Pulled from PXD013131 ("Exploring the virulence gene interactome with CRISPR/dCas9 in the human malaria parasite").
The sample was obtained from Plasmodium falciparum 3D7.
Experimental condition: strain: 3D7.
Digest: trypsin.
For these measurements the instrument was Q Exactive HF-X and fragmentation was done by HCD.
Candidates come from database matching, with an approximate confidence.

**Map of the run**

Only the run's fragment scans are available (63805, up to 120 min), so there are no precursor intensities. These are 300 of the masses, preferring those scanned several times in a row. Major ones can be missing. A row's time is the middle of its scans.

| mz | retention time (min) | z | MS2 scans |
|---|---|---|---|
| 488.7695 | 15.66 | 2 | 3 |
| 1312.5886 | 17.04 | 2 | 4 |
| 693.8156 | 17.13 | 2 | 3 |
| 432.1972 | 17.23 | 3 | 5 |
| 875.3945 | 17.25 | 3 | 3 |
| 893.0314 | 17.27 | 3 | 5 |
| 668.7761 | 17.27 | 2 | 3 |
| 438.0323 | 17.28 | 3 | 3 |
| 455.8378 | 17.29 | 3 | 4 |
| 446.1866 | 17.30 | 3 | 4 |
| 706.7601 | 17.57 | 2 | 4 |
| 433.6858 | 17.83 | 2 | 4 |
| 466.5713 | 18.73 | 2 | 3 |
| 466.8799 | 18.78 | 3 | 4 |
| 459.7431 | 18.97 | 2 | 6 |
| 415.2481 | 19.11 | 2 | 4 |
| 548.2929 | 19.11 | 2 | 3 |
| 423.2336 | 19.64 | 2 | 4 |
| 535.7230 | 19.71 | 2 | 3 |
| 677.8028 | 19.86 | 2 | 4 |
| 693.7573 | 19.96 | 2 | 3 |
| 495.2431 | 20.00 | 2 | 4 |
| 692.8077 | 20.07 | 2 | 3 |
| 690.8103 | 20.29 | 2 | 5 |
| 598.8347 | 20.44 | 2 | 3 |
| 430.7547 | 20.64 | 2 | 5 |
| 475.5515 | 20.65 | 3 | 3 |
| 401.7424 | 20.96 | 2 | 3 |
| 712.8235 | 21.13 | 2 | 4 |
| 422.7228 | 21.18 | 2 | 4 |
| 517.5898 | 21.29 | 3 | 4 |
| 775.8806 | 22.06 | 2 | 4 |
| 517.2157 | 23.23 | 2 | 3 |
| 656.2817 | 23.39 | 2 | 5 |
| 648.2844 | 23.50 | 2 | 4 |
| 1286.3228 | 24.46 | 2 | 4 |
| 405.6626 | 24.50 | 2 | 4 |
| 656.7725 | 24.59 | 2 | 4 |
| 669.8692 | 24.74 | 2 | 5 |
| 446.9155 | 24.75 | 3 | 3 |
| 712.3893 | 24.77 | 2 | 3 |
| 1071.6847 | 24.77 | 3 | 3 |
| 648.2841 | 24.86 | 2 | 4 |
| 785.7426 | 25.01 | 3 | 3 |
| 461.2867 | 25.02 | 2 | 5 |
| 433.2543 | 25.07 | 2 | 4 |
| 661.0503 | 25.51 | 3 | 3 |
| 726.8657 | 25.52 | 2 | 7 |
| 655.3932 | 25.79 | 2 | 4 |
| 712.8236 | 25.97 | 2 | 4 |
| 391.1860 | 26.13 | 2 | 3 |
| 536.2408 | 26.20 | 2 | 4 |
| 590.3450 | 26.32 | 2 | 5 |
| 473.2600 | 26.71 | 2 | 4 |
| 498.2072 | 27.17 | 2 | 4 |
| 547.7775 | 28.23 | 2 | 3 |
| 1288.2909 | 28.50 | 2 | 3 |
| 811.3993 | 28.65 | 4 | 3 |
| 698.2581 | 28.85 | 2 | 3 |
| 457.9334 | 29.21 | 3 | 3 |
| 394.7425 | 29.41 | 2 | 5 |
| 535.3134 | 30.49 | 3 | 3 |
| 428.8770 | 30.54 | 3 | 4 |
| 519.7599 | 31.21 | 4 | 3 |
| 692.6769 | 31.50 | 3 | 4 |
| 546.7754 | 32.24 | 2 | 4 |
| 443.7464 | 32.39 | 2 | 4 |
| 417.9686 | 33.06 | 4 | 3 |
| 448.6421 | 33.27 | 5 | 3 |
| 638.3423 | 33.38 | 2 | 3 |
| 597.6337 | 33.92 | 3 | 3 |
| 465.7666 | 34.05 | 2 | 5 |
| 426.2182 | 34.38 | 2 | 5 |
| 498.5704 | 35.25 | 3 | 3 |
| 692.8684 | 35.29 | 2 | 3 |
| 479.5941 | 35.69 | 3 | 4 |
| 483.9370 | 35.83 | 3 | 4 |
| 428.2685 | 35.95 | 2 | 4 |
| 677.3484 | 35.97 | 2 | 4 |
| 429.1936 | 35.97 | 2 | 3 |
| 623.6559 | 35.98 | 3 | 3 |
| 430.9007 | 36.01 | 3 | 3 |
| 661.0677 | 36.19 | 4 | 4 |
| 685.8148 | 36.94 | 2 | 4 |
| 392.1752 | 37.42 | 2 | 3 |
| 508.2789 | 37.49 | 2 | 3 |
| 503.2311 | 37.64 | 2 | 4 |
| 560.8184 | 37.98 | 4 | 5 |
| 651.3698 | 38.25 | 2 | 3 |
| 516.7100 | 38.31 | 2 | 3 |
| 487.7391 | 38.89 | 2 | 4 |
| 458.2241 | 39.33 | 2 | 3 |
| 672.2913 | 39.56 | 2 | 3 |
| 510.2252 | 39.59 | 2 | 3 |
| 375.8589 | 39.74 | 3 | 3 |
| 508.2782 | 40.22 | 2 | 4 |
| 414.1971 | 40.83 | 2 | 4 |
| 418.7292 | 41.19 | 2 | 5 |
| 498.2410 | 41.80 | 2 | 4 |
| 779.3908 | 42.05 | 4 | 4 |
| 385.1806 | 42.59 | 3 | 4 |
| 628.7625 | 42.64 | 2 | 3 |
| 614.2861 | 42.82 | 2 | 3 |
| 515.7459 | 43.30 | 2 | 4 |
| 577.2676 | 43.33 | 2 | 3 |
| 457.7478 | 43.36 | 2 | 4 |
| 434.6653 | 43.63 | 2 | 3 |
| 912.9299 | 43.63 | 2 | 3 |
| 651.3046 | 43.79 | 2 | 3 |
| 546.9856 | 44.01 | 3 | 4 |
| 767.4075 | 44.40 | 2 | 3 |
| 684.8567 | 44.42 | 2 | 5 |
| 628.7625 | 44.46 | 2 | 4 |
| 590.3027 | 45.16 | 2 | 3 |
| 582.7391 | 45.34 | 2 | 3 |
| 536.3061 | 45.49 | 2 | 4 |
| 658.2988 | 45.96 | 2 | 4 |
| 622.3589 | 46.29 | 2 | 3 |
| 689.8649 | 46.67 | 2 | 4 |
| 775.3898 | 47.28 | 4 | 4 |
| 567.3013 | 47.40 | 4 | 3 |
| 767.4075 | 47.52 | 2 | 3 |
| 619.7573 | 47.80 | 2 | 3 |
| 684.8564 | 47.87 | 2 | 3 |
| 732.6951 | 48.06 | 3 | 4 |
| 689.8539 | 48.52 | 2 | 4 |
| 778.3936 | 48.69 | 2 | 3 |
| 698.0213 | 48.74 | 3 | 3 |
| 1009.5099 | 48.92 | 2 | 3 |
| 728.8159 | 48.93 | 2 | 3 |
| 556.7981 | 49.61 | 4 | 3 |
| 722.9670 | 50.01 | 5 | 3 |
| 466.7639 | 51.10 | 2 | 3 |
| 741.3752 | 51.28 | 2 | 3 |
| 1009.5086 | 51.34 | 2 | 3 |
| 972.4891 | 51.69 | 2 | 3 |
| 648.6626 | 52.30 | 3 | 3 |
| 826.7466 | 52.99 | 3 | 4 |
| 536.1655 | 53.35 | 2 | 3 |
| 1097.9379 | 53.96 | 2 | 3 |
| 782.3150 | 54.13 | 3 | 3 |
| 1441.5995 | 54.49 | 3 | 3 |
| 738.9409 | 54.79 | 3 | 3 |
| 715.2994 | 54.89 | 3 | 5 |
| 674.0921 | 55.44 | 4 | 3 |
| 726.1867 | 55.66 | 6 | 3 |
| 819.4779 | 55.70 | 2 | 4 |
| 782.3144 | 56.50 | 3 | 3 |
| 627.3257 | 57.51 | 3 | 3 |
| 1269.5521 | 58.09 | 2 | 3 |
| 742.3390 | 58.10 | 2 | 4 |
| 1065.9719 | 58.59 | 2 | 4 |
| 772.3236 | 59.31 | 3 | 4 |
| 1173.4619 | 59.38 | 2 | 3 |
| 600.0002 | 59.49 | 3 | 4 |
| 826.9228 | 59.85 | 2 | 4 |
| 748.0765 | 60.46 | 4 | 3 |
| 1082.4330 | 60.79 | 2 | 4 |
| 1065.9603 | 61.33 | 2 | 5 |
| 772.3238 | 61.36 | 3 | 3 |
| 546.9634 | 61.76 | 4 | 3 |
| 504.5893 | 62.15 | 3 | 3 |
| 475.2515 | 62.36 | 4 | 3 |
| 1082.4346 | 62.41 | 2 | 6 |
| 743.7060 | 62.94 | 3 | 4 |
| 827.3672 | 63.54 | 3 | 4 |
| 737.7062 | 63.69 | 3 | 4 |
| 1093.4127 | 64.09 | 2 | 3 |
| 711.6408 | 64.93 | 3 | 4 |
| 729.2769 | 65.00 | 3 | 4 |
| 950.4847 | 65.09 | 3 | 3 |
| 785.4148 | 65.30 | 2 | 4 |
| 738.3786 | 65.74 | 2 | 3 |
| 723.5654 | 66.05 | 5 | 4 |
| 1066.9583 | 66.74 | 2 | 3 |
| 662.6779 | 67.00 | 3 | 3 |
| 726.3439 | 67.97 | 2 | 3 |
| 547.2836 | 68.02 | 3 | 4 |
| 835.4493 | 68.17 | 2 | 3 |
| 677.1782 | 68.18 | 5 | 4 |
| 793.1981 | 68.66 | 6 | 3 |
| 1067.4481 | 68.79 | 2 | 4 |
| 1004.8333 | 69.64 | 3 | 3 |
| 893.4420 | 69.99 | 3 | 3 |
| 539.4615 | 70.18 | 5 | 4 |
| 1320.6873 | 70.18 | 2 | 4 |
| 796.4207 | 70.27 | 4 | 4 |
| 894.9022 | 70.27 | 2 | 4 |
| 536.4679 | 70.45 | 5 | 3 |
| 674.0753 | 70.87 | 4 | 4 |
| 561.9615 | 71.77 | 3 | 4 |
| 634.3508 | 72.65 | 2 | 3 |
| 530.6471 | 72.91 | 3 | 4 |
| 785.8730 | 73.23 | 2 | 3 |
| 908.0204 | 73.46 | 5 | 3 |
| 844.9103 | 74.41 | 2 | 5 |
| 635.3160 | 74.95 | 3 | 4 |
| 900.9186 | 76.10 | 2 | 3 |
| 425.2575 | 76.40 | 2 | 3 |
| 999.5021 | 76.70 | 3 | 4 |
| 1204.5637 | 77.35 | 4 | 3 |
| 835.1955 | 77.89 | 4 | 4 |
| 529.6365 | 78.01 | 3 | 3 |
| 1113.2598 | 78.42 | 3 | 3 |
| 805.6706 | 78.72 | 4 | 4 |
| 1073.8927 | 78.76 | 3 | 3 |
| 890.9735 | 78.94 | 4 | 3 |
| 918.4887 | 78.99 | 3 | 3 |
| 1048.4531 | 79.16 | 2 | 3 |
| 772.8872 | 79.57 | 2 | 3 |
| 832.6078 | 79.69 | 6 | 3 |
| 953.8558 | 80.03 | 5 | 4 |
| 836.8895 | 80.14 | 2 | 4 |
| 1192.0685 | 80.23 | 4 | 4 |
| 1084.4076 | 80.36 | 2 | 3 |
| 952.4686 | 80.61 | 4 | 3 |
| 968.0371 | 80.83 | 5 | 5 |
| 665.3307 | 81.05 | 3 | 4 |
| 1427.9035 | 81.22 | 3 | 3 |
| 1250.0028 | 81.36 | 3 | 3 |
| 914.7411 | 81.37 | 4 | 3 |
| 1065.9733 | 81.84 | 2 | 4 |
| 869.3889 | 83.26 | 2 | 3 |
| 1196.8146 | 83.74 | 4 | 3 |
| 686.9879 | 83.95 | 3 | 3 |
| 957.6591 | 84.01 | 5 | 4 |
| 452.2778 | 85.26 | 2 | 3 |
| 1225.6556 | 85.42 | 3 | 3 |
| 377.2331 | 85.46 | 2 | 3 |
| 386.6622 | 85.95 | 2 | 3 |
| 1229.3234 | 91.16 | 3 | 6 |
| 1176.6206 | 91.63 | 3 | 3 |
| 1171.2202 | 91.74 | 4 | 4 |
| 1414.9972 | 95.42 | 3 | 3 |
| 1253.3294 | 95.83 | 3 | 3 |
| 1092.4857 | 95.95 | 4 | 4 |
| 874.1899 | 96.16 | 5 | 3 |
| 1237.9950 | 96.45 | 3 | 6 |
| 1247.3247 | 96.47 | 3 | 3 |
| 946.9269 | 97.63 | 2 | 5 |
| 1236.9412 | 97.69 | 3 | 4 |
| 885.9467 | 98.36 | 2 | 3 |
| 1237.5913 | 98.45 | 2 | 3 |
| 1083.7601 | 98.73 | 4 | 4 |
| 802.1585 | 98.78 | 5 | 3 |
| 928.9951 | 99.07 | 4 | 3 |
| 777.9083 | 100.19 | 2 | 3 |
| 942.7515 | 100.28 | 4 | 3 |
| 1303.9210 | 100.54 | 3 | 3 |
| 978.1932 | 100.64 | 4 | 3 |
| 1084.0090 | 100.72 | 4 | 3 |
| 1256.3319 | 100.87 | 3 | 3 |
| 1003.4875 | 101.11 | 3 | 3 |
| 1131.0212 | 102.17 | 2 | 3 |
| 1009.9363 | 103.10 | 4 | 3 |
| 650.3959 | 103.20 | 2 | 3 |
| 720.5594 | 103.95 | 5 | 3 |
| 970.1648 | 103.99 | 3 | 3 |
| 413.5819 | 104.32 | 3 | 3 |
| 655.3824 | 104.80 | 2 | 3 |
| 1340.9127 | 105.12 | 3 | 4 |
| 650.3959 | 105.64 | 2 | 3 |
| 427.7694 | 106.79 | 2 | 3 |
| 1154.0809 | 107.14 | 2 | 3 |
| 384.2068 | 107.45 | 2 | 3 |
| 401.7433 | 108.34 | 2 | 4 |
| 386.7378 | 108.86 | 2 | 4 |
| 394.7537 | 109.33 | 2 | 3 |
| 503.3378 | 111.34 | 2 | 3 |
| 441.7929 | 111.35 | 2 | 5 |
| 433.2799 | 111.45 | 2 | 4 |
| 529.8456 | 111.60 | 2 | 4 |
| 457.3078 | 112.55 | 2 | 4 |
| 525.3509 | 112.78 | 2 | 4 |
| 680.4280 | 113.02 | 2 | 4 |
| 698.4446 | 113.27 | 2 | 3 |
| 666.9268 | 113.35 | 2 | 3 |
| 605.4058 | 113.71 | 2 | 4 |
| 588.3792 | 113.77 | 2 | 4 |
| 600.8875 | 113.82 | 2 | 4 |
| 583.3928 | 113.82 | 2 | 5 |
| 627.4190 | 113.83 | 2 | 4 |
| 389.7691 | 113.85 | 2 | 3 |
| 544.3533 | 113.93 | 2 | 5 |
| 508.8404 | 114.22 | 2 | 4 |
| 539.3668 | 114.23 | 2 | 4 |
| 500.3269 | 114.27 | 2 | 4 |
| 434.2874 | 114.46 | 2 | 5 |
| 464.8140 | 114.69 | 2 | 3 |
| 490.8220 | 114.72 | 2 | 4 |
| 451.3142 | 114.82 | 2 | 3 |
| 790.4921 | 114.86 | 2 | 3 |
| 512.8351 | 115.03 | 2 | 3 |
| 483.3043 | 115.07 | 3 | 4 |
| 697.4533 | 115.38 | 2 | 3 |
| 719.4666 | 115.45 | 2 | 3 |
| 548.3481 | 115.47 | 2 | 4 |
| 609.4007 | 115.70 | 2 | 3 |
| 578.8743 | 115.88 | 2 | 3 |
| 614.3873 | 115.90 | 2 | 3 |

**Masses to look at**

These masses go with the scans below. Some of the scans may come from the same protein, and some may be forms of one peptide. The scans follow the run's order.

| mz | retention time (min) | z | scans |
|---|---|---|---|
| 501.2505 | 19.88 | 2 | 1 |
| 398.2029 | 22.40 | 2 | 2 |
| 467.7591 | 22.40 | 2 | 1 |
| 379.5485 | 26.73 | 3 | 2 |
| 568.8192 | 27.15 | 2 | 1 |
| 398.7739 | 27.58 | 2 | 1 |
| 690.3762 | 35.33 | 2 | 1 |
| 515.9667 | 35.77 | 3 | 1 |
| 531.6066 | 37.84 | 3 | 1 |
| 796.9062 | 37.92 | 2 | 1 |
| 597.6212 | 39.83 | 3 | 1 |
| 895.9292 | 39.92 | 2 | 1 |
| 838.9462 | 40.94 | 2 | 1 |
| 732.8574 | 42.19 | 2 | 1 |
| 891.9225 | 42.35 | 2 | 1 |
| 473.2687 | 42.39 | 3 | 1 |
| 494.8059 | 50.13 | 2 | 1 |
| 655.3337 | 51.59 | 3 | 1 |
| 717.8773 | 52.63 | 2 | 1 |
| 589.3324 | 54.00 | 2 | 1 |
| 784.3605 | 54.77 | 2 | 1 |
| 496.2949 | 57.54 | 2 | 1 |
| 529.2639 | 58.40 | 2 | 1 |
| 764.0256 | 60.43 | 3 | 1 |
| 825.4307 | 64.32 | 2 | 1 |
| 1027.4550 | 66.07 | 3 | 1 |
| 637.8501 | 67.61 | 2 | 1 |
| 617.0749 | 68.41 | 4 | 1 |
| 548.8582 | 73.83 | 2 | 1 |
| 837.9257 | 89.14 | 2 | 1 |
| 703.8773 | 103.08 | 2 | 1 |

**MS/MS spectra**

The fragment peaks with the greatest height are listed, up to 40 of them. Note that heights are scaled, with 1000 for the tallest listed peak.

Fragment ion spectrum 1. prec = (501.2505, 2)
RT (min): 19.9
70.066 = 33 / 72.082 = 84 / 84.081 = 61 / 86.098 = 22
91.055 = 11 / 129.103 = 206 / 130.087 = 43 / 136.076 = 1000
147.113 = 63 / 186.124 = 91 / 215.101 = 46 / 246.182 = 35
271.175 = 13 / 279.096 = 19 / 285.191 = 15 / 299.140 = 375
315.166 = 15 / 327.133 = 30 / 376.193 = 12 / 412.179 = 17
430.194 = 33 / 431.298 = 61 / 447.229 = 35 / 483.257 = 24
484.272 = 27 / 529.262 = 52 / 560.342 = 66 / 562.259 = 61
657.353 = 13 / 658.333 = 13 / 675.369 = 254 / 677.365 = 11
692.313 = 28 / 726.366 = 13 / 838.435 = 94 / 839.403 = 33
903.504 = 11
Peptide matches:
  YYDEGKVK (99%)
Protein: Photosensitized INA-labeled protein PHIL1 (PF3D7_0109000, Q8I253)
Annotated peaks:
72.082  imm(V)
84.081  imm(K-NH3)
129.103  y1-H2O
130.087  y1-NH3
136.076  imm(Y)
147.113  y1
186.124  internal GK
246.182  y2
279.096  internal YD
285.191  internal GKV
299.140  a2
315.166  internal EGK
327.133  b2
430.194  internal DEGK
431.298  y4
560.342  y5
657.353  y6-H2O
675.369  y6
838.435  y7

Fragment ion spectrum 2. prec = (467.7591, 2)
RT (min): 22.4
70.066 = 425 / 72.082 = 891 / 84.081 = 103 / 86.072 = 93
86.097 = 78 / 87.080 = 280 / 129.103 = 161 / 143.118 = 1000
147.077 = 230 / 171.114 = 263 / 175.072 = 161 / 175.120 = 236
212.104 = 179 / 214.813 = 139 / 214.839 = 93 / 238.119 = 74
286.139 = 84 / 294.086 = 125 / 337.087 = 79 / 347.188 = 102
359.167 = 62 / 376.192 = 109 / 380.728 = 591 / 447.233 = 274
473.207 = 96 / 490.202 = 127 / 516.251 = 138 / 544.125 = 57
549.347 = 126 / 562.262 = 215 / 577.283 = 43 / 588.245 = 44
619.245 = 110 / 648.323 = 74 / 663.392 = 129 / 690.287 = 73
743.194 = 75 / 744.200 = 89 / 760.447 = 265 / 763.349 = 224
Peptide matches:
  SSPNVFKR (95%)
Protein: Photosensitized INA-labeled protein PHIL1 (PF3D7_0109000, Q8I253)
Annotated peaks:
70.066  imm(P)
72.082  imm(V)
84.081  imm(K-NH3)
147.077  a2
175.072  b2
175.120  y1
380.728  y6^2
549.347  y4
663.392  y5
760.447  y6
Likely also present: AVDAETAEK (2+, m/z 467.23): b2 171.114, b3 286.139, y5 577.283, y6 648.323, y7 763.349

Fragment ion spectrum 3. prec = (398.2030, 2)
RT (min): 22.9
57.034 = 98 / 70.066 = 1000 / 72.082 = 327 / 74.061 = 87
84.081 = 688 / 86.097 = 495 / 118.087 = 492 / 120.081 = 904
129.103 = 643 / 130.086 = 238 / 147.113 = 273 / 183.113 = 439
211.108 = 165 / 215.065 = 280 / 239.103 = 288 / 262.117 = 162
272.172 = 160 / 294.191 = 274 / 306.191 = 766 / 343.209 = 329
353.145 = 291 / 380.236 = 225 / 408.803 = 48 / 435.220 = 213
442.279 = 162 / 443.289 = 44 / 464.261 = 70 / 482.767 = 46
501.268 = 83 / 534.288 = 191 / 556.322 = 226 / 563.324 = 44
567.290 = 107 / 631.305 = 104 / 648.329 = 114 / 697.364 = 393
Peptide matches:
  FNVSSGGK (98%)
Protein: Obg-like ATPase 1 (PF3D7_0722400, Q8IBM9)
Annotated peaks:
72.082  imm(V)
84.081  imm(K-NH3)
120.081  imm(F)
129.103  y1-H2O
130.086  y1-NH3
147.113  y1
262.117  b2
435.220  y5
534.288  y6
631.305  y7-NH3
648.329  y7

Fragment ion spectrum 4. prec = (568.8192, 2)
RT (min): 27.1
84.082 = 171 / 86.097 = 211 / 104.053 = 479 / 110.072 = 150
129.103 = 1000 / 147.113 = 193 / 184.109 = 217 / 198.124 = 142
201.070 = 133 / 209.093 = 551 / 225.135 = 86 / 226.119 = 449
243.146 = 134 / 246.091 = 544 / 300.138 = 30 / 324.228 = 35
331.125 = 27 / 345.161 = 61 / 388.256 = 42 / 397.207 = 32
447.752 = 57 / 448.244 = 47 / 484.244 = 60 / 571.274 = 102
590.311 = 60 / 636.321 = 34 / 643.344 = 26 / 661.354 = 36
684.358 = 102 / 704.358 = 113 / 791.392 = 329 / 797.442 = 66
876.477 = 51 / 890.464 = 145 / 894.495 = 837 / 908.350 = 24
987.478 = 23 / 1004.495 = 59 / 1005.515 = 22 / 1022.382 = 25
Peptide matches:
  NKPLLSSYSK (99%)
Protein: Nuclear segregation protein (PF3D7_0617200, C6KT13)
Annotated peaks:
84.082  imm(K-NH3)
86.097  imm(L/I)
129.103  y1-H2O
147.113  y1
225.135  b2-H2O
226.119  b2-NH3
243.146  b2
324.228  internal PLL
397.207  y3
447.752  y8^2
484.244  y4
571.274  y5
661.354  internal PLLSSY
684.358  y6
797.442  y7
876.477  y8-H2O
894.495  y8
Likely also present: MNVSNSDQIK (2+, m/z 568.27): b2 246.091, b3 345.161, y3 388.256, y6 704.358, y7 791.392, y8 890.464

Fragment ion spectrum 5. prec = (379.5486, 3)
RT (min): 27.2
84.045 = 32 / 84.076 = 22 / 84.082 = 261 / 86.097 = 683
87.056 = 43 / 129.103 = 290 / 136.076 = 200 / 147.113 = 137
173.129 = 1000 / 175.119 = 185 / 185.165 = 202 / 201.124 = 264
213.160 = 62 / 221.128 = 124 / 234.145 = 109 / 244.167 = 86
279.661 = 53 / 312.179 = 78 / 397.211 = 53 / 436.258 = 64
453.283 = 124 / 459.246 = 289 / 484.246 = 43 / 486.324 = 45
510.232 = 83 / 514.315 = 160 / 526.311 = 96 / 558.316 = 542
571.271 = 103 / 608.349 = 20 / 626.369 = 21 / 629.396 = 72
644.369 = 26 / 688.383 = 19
The same neutral mass as scan 4, at another charge and at about the same time. Recurring here: scan 4's y1, y3, y4 and y5.
Peptide matches:
  NKPLLSSYSK (99%)
Protein: Nuclear segregation protein (PF3D7_0617200, C6KT13)
Annotated peaks:
84.082  imm(K-NH3)
86.097  imm(L/I)
87.056  a1
129.103  y1-H2O
136.076  imm(Y)
147.113  y1
234.145  y2
397.211  y3
436.258  b4-NH3
453.283  b4
484.246  y4
571.271  y5

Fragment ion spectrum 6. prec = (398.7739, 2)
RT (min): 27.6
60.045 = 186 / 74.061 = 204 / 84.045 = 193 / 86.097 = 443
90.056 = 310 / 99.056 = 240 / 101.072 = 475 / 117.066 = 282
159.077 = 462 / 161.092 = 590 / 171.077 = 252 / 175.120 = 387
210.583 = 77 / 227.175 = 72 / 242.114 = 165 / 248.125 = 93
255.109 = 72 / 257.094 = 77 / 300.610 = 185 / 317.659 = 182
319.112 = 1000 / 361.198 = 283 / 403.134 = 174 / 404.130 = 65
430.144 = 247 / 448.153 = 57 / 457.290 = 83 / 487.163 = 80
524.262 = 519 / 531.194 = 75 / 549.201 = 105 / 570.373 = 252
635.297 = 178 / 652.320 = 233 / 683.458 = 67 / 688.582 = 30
Peptide matches:
  LLLGRPK (90%)
Protein: Obg-like ATPase 1 (PF3D7_0722400, Q8IBM9)
Annotated peaks:
86.097  imm(L/I)
227.175  b2
457.290  y4
570.373  y5
683.458  y6

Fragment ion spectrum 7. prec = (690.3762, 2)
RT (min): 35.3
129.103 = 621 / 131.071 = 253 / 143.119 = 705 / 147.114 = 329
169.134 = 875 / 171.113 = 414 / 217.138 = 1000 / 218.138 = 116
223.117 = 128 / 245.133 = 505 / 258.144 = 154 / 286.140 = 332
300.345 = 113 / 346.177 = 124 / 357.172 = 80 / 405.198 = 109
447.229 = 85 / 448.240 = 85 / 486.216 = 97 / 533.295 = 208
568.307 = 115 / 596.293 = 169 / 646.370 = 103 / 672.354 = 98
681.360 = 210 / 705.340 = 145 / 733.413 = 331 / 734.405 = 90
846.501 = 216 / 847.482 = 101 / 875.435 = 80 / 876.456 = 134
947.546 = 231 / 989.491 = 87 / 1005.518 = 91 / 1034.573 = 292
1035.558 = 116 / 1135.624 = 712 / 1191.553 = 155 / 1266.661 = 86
Peptide matches:
  LMTSTISIKEEK (99%)
Protein: Nuclear segregation protein (PF3D7_0617200, C6KT13)
Annotated peaks:
129.103  y1-H2O
147.114  y1
217.138  a2
245.133  b2
258.144  y2-H2O
346.177  b3
405.198  y3
533.295  y4
568.307  y10^2
646.370  y5
681.360  p-H2O^2
733.413  y6
846.501  y7
947.546  y8
1034.573  y9
1135.624  y10
1266.661  y11

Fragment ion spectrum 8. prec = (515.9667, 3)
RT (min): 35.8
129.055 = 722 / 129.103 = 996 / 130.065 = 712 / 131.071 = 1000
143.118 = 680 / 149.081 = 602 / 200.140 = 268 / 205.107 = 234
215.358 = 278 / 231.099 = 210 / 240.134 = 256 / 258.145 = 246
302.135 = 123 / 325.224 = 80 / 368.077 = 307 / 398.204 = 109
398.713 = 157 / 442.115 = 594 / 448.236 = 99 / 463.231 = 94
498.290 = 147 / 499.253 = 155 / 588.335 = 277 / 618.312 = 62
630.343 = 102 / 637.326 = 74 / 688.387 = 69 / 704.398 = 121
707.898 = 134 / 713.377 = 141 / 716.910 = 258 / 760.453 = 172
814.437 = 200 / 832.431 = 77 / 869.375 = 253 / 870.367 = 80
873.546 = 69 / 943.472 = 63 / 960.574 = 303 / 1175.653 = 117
Peptide matches:
  LGSISQSIDEIKKK (99%)
Protein: Nuclear segregation protein (PF3D7_0617200, C6KT13)
Annotated peaks:
129.103  y1-H2O
143.118  a2
240.134  b3-H2O
258.145  b3
588.335  y10^2
688.387  y12^2
707.898  y13-H2O^2
716.910  y13^2
760.453  y6
873.546  y7
960.574  y8
1175.653  y10

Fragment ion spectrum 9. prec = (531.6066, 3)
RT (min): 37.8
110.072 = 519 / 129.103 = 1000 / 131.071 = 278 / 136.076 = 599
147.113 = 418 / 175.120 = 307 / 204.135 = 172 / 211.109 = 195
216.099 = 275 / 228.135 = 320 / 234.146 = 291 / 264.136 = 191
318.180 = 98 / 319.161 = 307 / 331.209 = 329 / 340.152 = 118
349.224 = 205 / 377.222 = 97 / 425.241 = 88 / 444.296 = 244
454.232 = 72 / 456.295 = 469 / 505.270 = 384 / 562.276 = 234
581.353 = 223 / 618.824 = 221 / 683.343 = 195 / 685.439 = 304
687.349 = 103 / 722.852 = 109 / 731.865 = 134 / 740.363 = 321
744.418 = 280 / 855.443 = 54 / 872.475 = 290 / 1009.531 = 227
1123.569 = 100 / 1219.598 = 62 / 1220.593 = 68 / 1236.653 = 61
Peptide matches:
  LNELNNLRDNYSK (99%)
Protein: Nuclear segregation protein (PF3D7_0617200, C6KT13)
Annotated peaks:
129.103  y1-H2O
136.076  imm(Y)
147.113  y1
211.109  b2-NH3
228.135  b2
234.146  y2
340.152  b3-NH3
562.276  y9^2
618.824  y10^2
683.343  y11^2
740.363  y12^2
1123.569  y9
1219.598  y10-NH3
1220.593  y10-NH3 M+1
1236.653  y10

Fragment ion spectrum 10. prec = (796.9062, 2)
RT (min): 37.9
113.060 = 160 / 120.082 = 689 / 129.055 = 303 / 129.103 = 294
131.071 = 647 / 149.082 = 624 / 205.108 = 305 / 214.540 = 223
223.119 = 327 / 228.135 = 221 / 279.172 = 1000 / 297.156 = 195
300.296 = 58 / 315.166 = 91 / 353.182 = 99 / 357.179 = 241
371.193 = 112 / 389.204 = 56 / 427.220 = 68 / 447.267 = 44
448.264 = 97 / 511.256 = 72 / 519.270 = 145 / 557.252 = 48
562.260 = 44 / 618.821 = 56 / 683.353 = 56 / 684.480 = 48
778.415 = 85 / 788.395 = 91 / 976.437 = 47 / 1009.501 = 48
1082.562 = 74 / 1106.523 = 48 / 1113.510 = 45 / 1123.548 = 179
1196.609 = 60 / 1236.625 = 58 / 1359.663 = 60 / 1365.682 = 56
Same neutral mass as scan 9, in a different charge state and at about the same time. Shared peaks include that scan's b2, y9, y10^2 and y11^2.
Peptide matches:
  LNELNNLRDNYSK (99%)
Protein: Nuclear segregation protein (PF3D7_0617200, C6KT13)
Annotated peaks:
129.103  y1-H2O
228.135  b2
357.179  b3
511.256  y4
618.821  y10^2
683.353  y11^2
788.395  p-NH3^2
1009.501  y8
1082.562  b9
1106.523  y9-NH3
1123.548  y9
1196.609  b10
1236.625  y10
1359.663  b11
1365.682  y11

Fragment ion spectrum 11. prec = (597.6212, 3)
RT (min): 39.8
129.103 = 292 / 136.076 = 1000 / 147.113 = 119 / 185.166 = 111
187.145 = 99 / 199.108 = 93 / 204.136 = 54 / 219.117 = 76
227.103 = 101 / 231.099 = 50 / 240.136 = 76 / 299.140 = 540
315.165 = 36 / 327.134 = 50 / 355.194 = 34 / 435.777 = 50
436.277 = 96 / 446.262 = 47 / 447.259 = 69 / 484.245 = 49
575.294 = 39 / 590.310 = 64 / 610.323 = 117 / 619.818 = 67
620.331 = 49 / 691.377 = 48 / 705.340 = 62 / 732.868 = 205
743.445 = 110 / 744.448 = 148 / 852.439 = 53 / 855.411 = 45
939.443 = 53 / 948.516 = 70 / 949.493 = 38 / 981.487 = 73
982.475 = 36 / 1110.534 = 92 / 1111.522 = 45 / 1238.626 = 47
Peptide matches:
  YYPEKEEEIYSNVK (99%)
Protein: RNA helicase (PF3D7_0810600, Q8IAU1)
Annotated peaks:
129.103  y1-H2O
136.076  imm(Y)
147.113  y1
199.108  internal PE-CO
227.103  internal PE
299.140  a2
327.134  b2
447.259  y4
610.323  y5
619.818  y10^2
732.868  y12^2
852.439  y7
981.487  y8
1110.534  y9
1238.626  y10

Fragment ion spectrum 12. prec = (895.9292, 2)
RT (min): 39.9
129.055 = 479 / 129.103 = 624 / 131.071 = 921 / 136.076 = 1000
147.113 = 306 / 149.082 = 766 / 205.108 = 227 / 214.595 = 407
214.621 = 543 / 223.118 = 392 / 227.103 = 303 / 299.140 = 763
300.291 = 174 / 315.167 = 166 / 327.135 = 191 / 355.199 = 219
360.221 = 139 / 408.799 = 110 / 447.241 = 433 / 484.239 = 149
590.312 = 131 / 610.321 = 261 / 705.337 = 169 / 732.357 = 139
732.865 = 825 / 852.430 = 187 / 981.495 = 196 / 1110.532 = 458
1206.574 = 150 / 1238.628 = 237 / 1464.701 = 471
The same neutral mass as scan 11, in a different charge state and at about the same time. The peaks in common include scan 11's b2, y1, y5, y8, y9, y10 and y12^2.
Peptide matches:
  YYPEKEEEIYSNVK (99%)
Protein: RNA helicase (PF3D7_0810600, Q8IAU1)
Annotated peaks:
129.103  y1-H2O
136.076  imm(Y)
147.113  y1
227.103  internal PE
299.140  a2
327.135  b2
355.199  internal PEK
360.221  y3
484.239  internal PEKE
610.321  y5
732.865  y12^2
981.495  y8
1110.532  y9
1238.628  y10
1464.701  y12

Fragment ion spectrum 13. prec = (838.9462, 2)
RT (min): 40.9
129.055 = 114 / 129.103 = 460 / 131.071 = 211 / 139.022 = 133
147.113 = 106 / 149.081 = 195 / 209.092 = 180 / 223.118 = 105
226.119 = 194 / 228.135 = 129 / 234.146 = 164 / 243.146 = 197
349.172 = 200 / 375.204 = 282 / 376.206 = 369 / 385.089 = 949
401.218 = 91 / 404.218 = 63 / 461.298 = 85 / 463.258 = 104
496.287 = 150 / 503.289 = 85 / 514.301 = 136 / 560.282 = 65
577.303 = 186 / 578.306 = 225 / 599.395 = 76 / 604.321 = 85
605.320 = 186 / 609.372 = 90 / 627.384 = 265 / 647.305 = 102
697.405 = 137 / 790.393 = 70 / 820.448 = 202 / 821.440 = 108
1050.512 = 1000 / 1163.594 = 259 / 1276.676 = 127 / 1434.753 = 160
Peptide matches:
  NKGTIIPYSAEVEQK (99%)
Protein: Obg-like ATPase 1 (PF3D7_0722400, Q8IBM9)
Annotated peaks:
129.103  y1-H2O
147.113  y1
226.119  b2-NH3
243.146  b2
401.218  b4
404.218  y3
496.287  b5-H2O
503.289  y4
514.301  b5
609.372  b6-H2O
627.384  b6
647.305  internal PYSAEV
790.393  y7
1050.512  y9
1163.594  y10
1276.676  y11
1434.753  y13

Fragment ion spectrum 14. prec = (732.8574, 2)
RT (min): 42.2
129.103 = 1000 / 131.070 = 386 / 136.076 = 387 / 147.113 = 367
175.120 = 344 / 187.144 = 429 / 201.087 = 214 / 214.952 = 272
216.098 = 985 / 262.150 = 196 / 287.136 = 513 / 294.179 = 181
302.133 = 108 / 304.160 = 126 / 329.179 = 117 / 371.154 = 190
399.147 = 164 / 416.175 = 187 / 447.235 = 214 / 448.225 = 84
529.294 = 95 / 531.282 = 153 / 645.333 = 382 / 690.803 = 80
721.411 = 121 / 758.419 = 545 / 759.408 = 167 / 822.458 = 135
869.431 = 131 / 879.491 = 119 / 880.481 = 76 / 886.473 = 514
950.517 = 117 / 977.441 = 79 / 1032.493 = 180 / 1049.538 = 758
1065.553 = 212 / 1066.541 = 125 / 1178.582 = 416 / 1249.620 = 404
Peptide matches:
  TNAEYQLNNIER (99%)
Protein: Palmitoyltransferase (PF3D7_0303400, O97224)
Annotated peaks:
136.076  imm(Y)
175.120  y1
201.087  internal AE
216.098  b2
287.136  b3
304.160  y2
399.147  b4-NH3
416.175  b4
531.282  y4
645.333  y5
758.419  y6
886.473  y7
1049.538  y8
1178.582  y9
1249.620  y10

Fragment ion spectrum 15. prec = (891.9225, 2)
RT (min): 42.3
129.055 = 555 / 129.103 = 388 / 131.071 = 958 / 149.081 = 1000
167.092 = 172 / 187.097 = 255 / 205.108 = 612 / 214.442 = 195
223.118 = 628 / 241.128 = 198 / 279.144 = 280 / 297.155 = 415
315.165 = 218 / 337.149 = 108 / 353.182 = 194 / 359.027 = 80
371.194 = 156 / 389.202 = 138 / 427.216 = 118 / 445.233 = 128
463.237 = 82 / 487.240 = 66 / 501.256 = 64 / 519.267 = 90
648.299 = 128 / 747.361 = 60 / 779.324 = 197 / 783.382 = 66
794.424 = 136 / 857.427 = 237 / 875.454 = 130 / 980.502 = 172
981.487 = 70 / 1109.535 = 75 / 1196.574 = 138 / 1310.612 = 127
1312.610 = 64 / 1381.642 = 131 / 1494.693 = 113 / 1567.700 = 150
Peptide matches:
  SKGEANSEWSNAFVTR (85%)
Protein: Photosensitized INA-labeled protein PHIL1 (PF3D7_0109000, Q8I253)
Annotated peaks:
794.424  y7
980.502  y8
1109.535  y9
1196.574  y10
1310.612  y11
1381.642  y12
1567.700  y14

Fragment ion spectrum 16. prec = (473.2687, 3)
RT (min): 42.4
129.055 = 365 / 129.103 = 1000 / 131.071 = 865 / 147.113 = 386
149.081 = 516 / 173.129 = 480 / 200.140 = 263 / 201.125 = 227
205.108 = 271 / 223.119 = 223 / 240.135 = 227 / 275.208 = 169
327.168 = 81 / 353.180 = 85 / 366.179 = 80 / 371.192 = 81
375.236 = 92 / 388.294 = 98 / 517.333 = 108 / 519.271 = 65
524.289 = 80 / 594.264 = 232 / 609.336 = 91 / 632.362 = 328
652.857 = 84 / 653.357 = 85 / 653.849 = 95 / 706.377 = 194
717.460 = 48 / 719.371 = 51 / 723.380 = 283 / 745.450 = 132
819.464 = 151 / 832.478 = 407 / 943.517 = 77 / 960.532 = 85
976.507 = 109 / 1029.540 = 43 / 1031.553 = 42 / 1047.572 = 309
Against scan 8, this peptide measures about 128.09 Da lighter. Moved by the same mass, divided by the ion's charge: that scan's y6 to 632.362 (y5 here), y7 to 745.450 (y6 here), y8 to 832.478 (y7 here), y10 to 1047.572 (y9 here), y10^2 to 524.289 (y9^2 here).
Peptide matches:
  LGSISQSIDEIKK (98%)
Protein: Nuclear segregation protein (PF3D7_0617200, C6KT13)
Annotated peaks:
129.103  y1-H2O
147.113  y1
240.135  b3-H2O
275.208  y2
388.294  y3
517.333  y4
524.289  y9^2
632.362  y5
652.857  y12^2
653.357  y12^2 M+1
745.450  y6
832.478  y7
943.517  y8-NH3
960.532  y8
1047.572  y9

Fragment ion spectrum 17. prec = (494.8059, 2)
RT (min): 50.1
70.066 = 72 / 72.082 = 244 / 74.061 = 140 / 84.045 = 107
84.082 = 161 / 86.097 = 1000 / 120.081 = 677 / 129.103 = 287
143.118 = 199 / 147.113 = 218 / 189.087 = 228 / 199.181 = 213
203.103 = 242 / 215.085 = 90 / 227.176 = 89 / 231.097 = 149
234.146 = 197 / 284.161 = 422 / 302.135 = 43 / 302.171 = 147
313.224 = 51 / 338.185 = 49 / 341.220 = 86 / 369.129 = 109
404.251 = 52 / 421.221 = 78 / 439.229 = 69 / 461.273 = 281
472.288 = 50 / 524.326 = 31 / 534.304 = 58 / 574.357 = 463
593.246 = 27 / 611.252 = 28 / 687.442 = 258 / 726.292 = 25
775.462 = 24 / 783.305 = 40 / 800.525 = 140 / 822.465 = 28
Peptide matches:
  STLIIGGISK (99%)
Protein: Plasmepsin X (PMX, Q8IAS0)
Annotated peaks:
74.061  imm(T)
84.082  imm(K-NH3)
86.097  imm(L/I)
129.103  y1-H2O
147.113  y1
189.087  b2
199.181  internal LI-CO
227.176  internal LI
234.146  y2
284.161  b3-H2O
302.171  b3
341.220  internal IIGG
404.251  y4
461.273  y5
574.357  y6
687.442  y7
800.525  y8

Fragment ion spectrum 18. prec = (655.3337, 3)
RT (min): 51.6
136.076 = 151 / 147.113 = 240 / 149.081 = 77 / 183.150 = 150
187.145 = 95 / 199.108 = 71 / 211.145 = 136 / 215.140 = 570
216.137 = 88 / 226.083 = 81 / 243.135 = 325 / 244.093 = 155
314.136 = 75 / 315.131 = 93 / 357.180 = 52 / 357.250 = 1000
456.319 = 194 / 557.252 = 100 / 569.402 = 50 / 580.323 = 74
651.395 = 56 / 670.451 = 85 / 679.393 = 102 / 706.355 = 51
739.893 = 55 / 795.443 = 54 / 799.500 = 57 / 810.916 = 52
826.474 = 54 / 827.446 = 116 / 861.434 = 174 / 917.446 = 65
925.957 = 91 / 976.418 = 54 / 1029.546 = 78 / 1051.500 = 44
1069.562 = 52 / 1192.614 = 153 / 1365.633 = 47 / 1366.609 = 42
Peptide matches:
  IENEASKYDDETIVPLK (99%)
Protein: Nuclear segregation protein (PF3D7_0617200, C6KT13)
Annotated peaks:
136.076  imm(Y)
147.113  y1
183.150  internal PL-CO
211.145  internal PL
215.140  a2
216.137  internal SK
226.083  internal EN-H2O
243.135  b2
244.093  internal EN
315.131  internal NEA
357.180  b3
357.250  y3
456.319  y4
557.252  b5
569.402  y5
670.451  y6
739.893  y13^2
799.500  y7
861.434  y15^2
917.446  b8-H2O
925.957  y16^2
1029.546  y9
1192.614  y10

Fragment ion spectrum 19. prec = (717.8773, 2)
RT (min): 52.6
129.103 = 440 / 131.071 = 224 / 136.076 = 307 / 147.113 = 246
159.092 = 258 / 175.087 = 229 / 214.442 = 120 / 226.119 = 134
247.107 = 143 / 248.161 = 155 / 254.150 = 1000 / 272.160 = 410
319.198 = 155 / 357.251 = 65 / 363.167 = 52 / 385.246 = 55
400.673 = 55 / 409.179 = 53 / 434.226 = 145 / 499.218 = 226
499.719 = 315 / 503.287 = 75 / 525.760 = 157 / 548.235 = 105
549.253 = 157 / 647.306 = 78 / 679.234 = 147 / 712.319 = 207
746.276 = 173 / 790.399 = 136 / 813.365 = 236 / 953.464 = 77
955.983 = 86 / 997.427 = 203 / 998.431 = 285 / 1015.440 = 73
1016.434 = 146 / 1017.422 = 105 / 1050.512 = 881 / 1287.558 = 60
Against scan 13, the neutral mass is about 242.14 Da lighter. The peaks in common include scan 13's y1, y4, y7 and y9. Shifted by that mass: scan 13's b5 to 272.160 (b3 here), b6 to 385.246 (b4 here).
Peptide matches:
  GTIIPYSAEVEQK (99%)
Protein: Obg-like ATPase 1 (PF3D7_0722400, Q8IBM9)
Annotated peaks:
129.103  y1-H2O
136.076  imm(Y)
147.113  y1
254.150  b3-H2O
272.160  b3
357.251  a4
385.246  b4
503.287  y4
525.760  y9^2
548.235  internal PYSAE
647.306  internal PYSAEV
790.399  y7
953.464  y8
1050.512  y9

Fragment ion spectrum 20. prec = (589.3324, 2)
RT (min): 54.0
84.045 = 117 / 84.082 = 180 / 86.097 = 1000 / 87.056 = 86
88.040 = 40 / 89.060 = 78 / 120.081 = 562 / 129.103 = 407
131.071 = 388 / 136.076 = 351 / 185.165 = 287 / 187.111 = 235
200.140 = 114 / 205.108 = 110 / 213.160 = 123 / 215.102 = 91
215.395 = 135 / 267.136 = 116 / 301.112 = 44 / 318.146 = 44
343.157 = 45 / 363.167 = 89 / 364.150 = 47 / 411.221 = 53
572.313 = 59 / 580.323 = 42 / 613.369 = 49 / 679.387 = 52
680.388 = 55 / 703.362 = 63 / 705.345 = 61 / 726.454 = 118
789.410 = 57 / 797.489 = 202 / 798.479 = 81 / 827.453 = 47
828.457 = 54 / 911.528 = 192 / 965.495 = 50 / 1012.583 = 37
Peptide matches:
  IIRETLANTF (99%)
Protein: Protein SIS1 (PF3D7_0213100, O96212)
Annotated peaks:
84.045  imm(E-H2O)
86.097  imm(L/I)
87.056  imm(N)
120.081  imm(F)
267.136  y2
363.167  y3-H2O
364.150  y3-NH3
613.369  b5
726.454  b6
797.489  b7
911.528  b8
1012.583  b9

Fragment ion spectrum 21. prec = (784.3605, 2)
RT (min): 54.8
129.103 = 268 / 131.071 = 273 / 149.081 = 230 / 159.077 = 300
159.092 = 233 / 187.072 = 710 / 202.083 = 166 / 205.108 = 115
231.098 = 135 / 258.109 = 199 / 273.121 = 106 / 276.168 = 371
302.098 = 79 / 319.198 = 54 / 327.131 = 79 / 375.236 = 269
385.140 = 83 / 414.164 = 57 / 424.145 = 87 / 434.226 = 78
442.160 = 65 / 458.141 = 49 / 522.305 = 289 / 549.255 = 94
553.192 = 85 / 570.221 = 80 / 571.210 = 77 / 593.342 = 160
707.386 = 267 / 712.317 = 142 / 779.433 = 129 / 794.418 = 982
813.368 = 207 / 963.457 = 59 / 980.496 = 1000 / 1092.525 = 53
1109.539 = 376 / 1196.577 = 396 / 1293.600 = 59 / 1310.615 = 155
Against scan 15, the neutral mass is about 215.12 Da lighter. The peaks in common include that scan's y7, y8, y9, y10 and y11.
Peptide matches:
  GEANSEWSNAFVTR (99%)
Protein: Photosensitized INA-labeled protein PHIL1 (PF3D7_0109000, Q8I253)
Annotated peaks:
159.077  a2
159.092  imm(W)
187.072  b2
202.083  internal NS
258.109  b3
273.121  internal ANS
276.168  y2
375.236  y3
442.160  b5-NH3
522.305  y4
570.221  b6-H2O
593.342  y5
707.386  y6
794.418  y7
980.496  y8
1109.539  y9
1196.577  y10
1293.600  y11-NH3
1310.615  y11

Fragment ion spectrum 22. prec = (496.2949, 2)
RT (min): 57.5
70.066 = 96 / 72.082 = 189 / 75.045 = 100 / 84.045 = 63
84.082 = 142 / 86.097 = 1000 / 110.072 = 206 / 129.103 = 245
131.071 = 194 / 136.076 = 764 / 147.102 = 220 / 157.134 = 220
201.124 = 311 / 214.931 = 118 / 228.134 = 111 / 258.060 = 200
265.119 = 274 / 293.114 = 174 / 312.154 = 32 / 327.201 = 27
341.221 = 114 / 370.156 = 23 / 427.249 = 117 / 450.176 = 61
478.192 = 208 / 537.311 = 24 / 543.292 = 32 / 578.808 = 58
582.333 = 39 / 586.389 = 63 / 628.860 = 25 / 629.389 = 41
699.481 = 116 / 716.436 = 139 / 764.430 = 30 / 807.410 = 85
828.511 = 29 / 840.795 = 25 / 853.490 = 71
Peptide matches:
  YEIINIVK (90%)
Protein: Rhoptry protein ROP14 (PF3D7_0613300, C6KSX6)
Annotated peaks:
72.082  imm(V)
84.045  imm(E-H2O)
84.082  imm(K-NH3)
86.097  imm(L/I)
129.103  y1-H2O
136.076  imm(Y)
228.134  internal IN
265.119  a2
293.114  b2
327.201  internal NIV
341.221  internal IIN
586.389  y5
699.481  y6
828.511  y7

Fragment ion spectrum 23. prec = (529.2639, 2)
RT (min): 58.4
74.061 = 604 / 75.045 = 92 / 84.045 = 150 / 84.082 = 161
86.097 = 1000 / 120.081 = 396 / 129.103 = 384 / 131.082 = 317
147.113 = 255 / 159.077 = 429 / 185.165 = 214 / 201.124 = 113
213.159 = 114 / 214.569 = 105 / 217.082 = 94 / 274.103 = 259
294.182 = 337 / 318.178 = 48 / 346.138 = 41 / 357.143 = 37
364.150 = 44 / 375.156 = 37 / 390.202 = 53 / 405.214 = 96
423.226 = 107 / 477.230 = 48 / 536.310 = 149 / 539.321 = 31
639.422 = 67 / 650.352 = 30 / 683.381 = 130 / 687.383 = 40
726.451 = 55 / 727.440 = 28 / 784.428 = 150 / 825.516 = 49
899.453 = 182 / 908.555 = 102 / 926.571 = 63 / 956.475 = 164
Peptide matches:
  TGDTFLEFK (99%)
Protein: Nascent polypeptide-associated complex subunit beta (PF3D7_1426100, Q8ILK2)
Annotated peaks:
74.061  a1
84.045  imm(E-H2O)
84.082  imm(K-NH3)
86.097  imm(L/I)
120.081  imm(F)
129.103  y1-H2O
131.082  a2
147.113  y1
159.077  b2
217.082  internal DT
274.103  b3
294.182  y2
346.138  internal DTF-H2O
357.143  b4-H2O
364.150  internal DTF
375.156  b4
390.202  internal FLE
405.214  y3-H2O
423.226  y3
536.310  y4
683.381  y5
784.428  y6
899.453  y7
956.475  y8

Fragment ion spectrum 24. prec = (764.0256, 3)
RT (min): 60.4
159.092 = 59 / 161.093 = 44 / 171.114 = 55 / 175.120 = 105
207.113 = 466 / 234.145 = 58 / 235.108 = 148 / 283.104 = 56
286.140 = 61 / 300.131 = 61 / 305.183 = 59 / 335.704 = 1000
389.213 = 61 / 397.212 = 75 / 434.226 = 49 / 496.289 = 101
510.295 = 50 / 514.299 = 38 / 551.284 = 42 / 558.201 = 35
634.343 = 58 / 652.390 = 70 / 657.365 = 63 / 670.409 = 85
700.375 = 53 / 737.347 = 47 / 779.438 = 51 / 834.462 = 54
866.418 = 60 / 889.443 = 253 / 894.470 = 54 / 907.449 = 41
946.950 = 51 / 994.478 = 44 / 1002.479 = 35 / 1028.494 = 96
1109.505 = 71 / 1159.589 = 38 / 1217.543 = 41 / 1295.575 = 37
Peptide matches:
  SFYDPNDRNSPYSLSIETGK (90%)
Protein: Non-canonical E2 ubiquitin-conjugating enzyme C-terminal domain-containing protein (PF3D7_0811400, C0H4U0)
Annotated peaks:
207.113  a2
235.108  b2
305.183  y3
434.226  y4
634.343  y6
834.462  y8
889.443  y16^2
946.950  y17^2
1028.494  y18^2

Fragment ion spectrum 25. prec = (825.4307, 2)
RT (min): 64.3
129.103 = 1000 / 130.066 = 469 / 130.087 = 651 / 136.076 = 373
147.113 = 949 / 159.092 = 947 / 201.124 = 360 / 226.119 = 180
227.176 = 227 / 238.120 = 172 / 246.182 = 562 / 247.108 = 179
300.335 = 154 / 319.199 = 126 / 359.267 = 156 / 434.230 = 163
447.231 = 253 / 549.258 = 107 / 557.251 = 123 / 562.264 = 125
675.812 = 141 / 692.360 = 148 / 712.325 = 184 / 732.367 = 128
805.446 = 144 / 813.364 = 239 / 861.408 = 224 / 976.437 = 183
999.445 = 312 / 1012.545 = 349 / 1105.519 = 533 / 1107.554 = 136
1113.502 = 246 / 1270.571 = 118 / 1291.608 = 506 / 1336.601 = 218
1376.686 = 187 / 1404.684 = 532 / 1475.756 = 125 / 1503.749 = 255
Peptide matches:
  VTVEDERFEWLVK (90%)
Protein: Obg-like ATPase 1 (PF3D7_0722400, Q8IBM9)
Annotated peaks:
129.103  y1-H2O
130.087  y1-NH3
147.113  y1
159.092  imm(W)
201.124  b2
246.182  y2
359.267  y3
562.264  internal ERFE
1105.519  b9
1291.608  b10
1376.686  a11
1404.684  b11
1475.756  a12
1503.749  b12

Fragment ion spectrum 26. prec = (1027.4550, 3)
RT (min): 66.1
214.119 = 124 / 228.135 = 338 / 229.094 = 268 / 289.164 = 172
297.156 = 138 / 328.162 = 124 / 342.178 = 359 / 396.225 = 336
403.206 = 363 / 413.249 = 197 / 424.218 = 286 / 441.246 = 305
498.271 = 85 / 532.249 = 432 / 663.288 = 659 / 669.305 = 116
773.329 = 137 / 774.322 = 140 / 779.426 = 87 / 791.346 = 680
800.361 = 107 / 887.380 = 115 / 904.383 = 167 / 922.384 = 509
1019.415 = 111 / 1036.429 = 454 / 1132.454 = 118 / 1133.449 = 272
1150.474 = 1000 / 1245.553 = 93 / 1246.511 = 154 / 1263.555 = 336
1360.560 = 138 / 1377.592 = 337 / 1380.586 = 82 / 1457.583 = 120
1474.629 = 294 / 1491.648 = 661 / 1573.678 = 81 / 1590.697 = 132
Peptide matches:
  GGLNVGGMNSFNNNNVNNLNNMQMENNR (99%)
Protein: RNA helicase (PF3D7_0810600, Q8IAU1)
Annotated peaks:
214.119  internal NV
228.135  b3
229.094  internal NN
289.164  y2
328.162  internal NNV
342.178  b4
403.206  y3
413.249  a5
424.218  b5-NH3
441.246  b5
498.271  b6
532.249  y4
663.288  y5
669.305  b8-NH3
773.329  y6-H2O
774.322  y6-NH3
791.346  y6
800.361  b9
904.383  y7-H2O
922.384  y7
1019.415  y8-NH3
1036.429  y8
1132.454  y9-H2O
1133.449  y9-NH3
1150.474  y9
1245.553  b13-NH3
1246.511  y10-NH3
1263.555  y10
1360.560  y11-NH3
1377.592  y11
1474.629  y12-NH3
1491.648  y12
1573.678  y13-NH3
1590.697  y13

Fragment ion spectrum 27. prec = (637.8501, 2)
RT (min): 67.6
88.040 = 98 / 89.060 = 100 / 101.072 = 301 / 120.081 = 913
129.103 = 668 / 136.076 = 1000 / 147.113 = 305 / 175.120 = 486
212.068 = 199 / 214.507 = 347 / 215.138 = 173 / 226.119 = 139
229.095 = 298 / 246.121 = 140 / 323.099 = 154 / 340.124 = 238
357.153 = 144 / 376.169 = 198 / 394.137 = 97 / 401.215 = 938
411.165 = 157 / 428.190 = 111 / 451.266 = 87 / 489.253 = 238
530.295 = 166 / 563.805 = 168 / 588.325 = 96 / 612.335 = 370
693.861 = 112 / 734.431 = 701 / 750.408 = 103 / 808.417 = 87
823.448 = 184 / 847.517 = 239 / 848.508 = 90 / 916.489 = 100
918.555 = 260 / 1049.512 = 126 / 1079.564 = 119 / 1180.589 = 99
Peptide matches:
  NNQALPMFLVK (99%)
Protein: Glycogen synthase kinase 3 (PF3D7_0312400, O77344)
Annotated peaks:
101.072  imm(Q)
120.081  imm(F)
129.103  y1-H2O
147.113  y1
212.068  b2-NH3
229.095  b2
340.124  b3-NH3
357.153  b3
376.169  internal PMF
411.165  b4-NH3
428.190  b4
451.266  y8-NH3^2
489.253  internal LPMF
588.325  internal PMFLV
734.431  y6
847.517  y7
918.555  y8

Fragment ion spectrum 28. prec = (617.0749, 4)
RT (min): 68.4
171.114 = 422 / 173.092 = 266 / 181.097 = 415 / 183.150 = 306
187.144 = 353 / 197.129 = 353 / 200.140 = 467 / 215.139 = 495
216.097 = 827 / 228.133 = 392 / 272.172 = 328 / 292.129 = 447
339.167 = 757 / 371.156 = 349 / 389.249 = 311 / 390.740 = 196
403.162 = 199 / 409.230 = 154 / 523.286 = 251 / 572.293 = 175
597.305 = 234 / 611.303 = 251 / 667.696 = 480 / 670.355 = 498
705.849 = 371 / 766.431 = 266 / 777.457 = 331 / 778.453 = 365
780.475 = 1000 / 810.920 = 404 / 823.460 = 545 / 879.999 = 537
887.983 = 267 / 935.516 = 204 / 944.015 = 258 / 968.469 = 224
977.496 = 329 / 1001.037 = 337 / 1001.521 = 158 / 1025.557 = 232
Peptide matches:
  TNAEYQLNNIEREIFQINKK (90%)
Protein: Palmitoyltransferase (PF3D7_0303400, O97224)
Annotated peaks:
216.097  b2
389.249  y3
766.431  y12^2
777.457  y6
823.460  y13^2
879.999  y14^2
935.516  y15-NH3^2
944.015  y15^2
1025.557  y16^2

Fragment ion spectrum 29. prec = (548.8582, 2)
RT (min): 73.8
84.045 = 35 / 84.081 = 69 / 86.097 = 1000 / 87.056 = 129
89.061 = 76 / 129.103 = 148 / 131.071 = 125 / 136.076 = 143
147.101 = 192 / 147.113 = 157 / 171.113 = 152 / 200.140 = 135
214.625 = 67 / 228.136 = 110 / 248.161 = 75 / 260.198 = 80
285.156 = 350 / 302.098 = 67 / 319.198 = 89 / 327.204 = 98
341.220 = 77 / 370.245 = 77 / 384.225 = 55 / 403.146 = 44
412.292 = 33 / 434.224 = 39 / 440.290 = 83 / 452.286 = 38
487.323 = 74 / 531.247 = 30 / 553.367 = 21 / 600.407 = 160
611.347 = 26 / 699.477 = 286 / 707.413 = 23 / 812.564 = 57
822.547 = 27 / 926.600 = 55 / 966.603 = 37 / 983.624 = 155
Peptide matches:
  IGNIVLNILK (99%)
Protein: Apoptosis-inducing factor, putative (PF3D7_0720400, Q8IBP8)
Annotated peaks:
84.081  imm(K-NH3)
86.097  imm(L/I)
87.056  imm(N)
129.103  y1-H2O
147.113  y1
171.113  b2
200.140  internal NI-CO
228.136  internal NI
260.198  y2
285.156  b3
327.204  internal NIV
341.220  internal LNI
384.225  internal GNIV
440.290  internal NIVL
487.323  y4
600.407  y5
699.477  y6
707.413  b7-NH3
812.564  y7
926.600  y8
966.603  y9-NH3
983.624  y9

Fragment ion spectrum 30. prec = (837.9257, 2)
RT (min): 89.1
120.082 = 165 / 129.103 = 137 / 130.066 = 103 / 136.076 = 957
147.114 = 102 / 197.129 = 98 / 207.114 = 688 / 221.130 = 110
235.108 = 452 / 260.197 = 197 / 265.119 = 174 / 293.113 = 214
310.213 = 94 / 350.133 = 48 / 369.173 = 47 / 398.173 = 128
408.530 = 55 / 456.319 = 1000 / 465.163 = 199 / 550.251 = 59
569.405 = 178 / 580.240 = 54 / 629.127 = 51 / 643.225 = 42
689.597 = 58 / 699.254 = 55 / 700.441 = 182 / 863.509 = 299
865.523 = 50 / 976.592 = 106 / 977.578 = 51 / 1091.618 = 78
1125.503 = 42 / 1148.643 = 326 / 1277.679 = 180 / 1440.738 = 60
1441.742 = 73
Peptide matches:
  SFYEGDIYMLPVLK (99%)
Protein: Plasmepsin X (PMX, Q8IAS0)
Annotated peaks:
120.082  imm(F)
129.103  y1-H2O
136.076  imm(Y)
147.114  y1
197.129  internal PV
207.114  a2
235.108  b2
260.197  y2
265.119  internal YE-CO
293.113  internal YE
310.213  internal LPV
350.133  internal YEG
398.173  b3
456.319  y4
465.163  internal YEGD
569.405  y5
699.254  b6
700.441  y6
863.509  y7
976.592  y8
1091.618  y9
1148.643  y10
1277.679  y11
1440.738  y12
1441.742  y12 M+1

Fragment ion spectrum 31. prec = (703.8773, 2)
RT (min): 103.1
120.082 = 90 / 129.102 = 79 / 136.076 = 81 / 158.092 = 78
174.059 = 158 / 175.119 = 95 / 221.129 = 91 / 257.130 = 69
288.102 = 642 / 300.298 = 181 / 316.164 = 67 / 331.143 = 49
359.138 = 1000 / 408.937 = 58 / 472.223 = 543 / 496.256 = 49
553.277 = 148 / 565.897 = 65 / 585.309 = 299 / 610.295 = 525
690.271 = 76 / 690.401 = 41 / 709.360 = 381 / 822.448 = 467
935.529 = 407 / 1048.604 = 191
Peptide matches:
  [Acetyl]-MNALILVGGYGTR (99%)
Protein: mannose-1-phosphate guanylyltransferase (PF3D7_1420900, Q8ILP1)
Annotated peaks:
136.076  imm(Y)
158.092  y1-NH3
174.059  b1
175.119  y1
288.102  b2
316.164  y3-NH3
331.143  a3
359.138  b3
472.223  b4
496.256  y4
553.277  y5
585.309  b5
610.295  y6
709.360  y7
822.448  y8
935.529  y9
1048.604  y10

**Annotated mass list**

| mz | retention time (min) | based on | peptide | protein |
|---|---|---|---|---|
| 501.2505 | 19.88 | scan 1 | YYDEGKVK | Photosensitized INA-labeled protein PHIL1 (Q8I253) |
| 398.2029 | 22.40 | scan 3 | FNVSSGGK | Obg-like ATPase 1 (Q8IBM9) |
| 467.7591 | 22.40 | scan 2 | SSPNVFKR | Photosensitized INA-labeled protein PHIL1 (Q8I253) |
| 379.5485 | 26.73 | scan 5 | NKPLLSSYSK | Nuclear segregation protein (C6KT13) |
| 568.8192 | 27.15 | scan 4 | NKPLLSSYSK | Nuclear segregation protein (C6KT13) |
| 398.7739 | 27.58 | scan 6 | LLLGRPK | Obg-like ATPase 1 (Q8IBM9) |
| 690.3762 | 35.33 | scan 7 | LMTSTISIKEEK | Nuclear segregation protein (C6KT13) |
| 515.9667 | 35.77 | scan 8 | LGSISQSIDEIKKK | Nuclear segregation protein (C6KT13) |
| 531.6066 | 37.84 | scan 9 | LNELNNLRDNYSK | Nuclear segregation protein (C6KT13) |
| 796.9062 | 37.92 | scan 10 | LNELNNLRDNYSK | Nuclear segregation protein (C6KT13) |
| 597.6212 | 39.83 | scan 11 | YYPEKEEEIYSNVK | RNA helicase (Q8IAU1) |
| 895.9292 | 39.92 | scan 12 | YYPEKEEEIYSNVK | RNA helicase (Q8IAU1) |
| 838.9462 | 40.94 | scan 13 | NKGTIIPYSAEVEQK | Obg-like ATPase 1 (Q8IBM9) |
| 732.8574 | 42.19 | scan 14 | TNAEYQLNNIER | Palmitoyltransferase (O97224) |
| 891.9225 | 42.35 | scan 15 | SKGEANSEWSNAFVTR | Photosensitized INA-labeled protein PHIL1 (Q8I253) |
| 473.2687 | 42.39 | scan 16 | LGSISQSIDEIKK | Nuclear segregation protein (C6KT13) |
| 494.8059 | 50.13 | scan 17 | STLIIGGISK | PMX |
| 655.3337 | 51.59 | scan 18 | IENEASKYDDETIVPLK | Nuclear segregation protein (C6KT13) |
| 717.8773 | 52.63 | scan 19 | GTIIPYSAEVEQK | Obg-like ATPase 1 (Q8IBM9) |
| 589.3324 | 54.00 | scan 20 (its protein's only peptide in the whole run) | IIRETLANTF | Protein SIS1 (O96212) (rests on one peptide) |
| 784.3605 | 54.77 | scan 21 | GEANSEWSNAFVTR | Photosensitized INA-labeled protein PHIL1 (Q8I253) |
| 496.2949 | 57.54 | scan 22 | YEIINIVK | Rhoptry protein ROP14 (C6KSX6) |
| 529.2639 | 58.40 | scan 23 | TGDTFLEFK | Nascent polypeptide-associated complex subunit beta (Q8ILK2) |
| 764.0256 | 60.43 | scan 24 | SFYDPNDRNSPYSLSIETGK | Non-canonical E2 ubiquitin-conjugating enzyme C-terminal domain-containing protein (C0H4U0) |
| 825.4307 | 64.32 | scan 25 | VTVEDERFEWLVK | Obg-like ATPase 1 (Q8IBM9) |
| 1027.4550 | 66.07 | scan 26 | GGLNVGGMNSFNNNNVNNLNNMQMENNR | RNA helicase (Q8IAU1) |
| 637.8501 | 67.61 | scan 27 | NNQALPMFLVK | Glycogen synthase kinase 3 (O77344) |
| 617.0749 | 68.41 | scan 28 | TNAEYQLNNIEREIFQINKK | Palmitoyltransferase (O97224) |
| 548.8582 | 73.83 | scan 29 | IGNIVLNILK | Apoptosis-inducing factor, putative (Q8IBP8) |
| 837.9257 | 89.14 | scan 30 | SFYEGDIYMLPVLK | PMX |
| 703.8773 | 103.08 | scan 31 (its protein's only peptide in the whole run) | [Acetyl]-MNALILVGGYGTR | mannose-1-phosphate guanylyltransferase (Q8ILP1) (rests on one peptide) |

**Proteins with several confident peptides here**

- Scans 1, 2, 15 and 21: 4 peptides of Photosensitized INA-labeled protein PHIL1 (PF3D7_0109000, Q8I253). These scans cover residues 158-165, 167-182 and 203-210 of its 224 residues.
- Scans 3, 6, 13, 19 and 25: 5 peptides of Obg-like ATPase 1 (PF3D7_0722400, Q8IBM9). These scans cover residues 13-19, 63-75, 253-267 and 385-392 of its 393 residues.
- Scans 4, 5, 7, 8, 9, 10, 16 and 18: 6 peptides of Nuclear segregation protein (PF3D7_0617200, C6KT13). These scans cover residues 21-34, 124-135, 147-173 and 211-223 of its 446 residues.
- Scans 11, 12 and 26: 2 peptides of RNA helicase (PF3D7_0810600, Q8IAU1). These scans cover residues 183-210 and 318-331 of its 941 residues.
- Scans 14 and 28: 2 peptides of Palmitoyltransferase (PF3D7_0303400, O97224). These scans cover residues 354-373 of its 616 residues.
- Scans 17 and 30: 2 peptides of Plasmepsin X (PMX, Q8IAS0). These scans cover residues 405-428 of its 573 residues.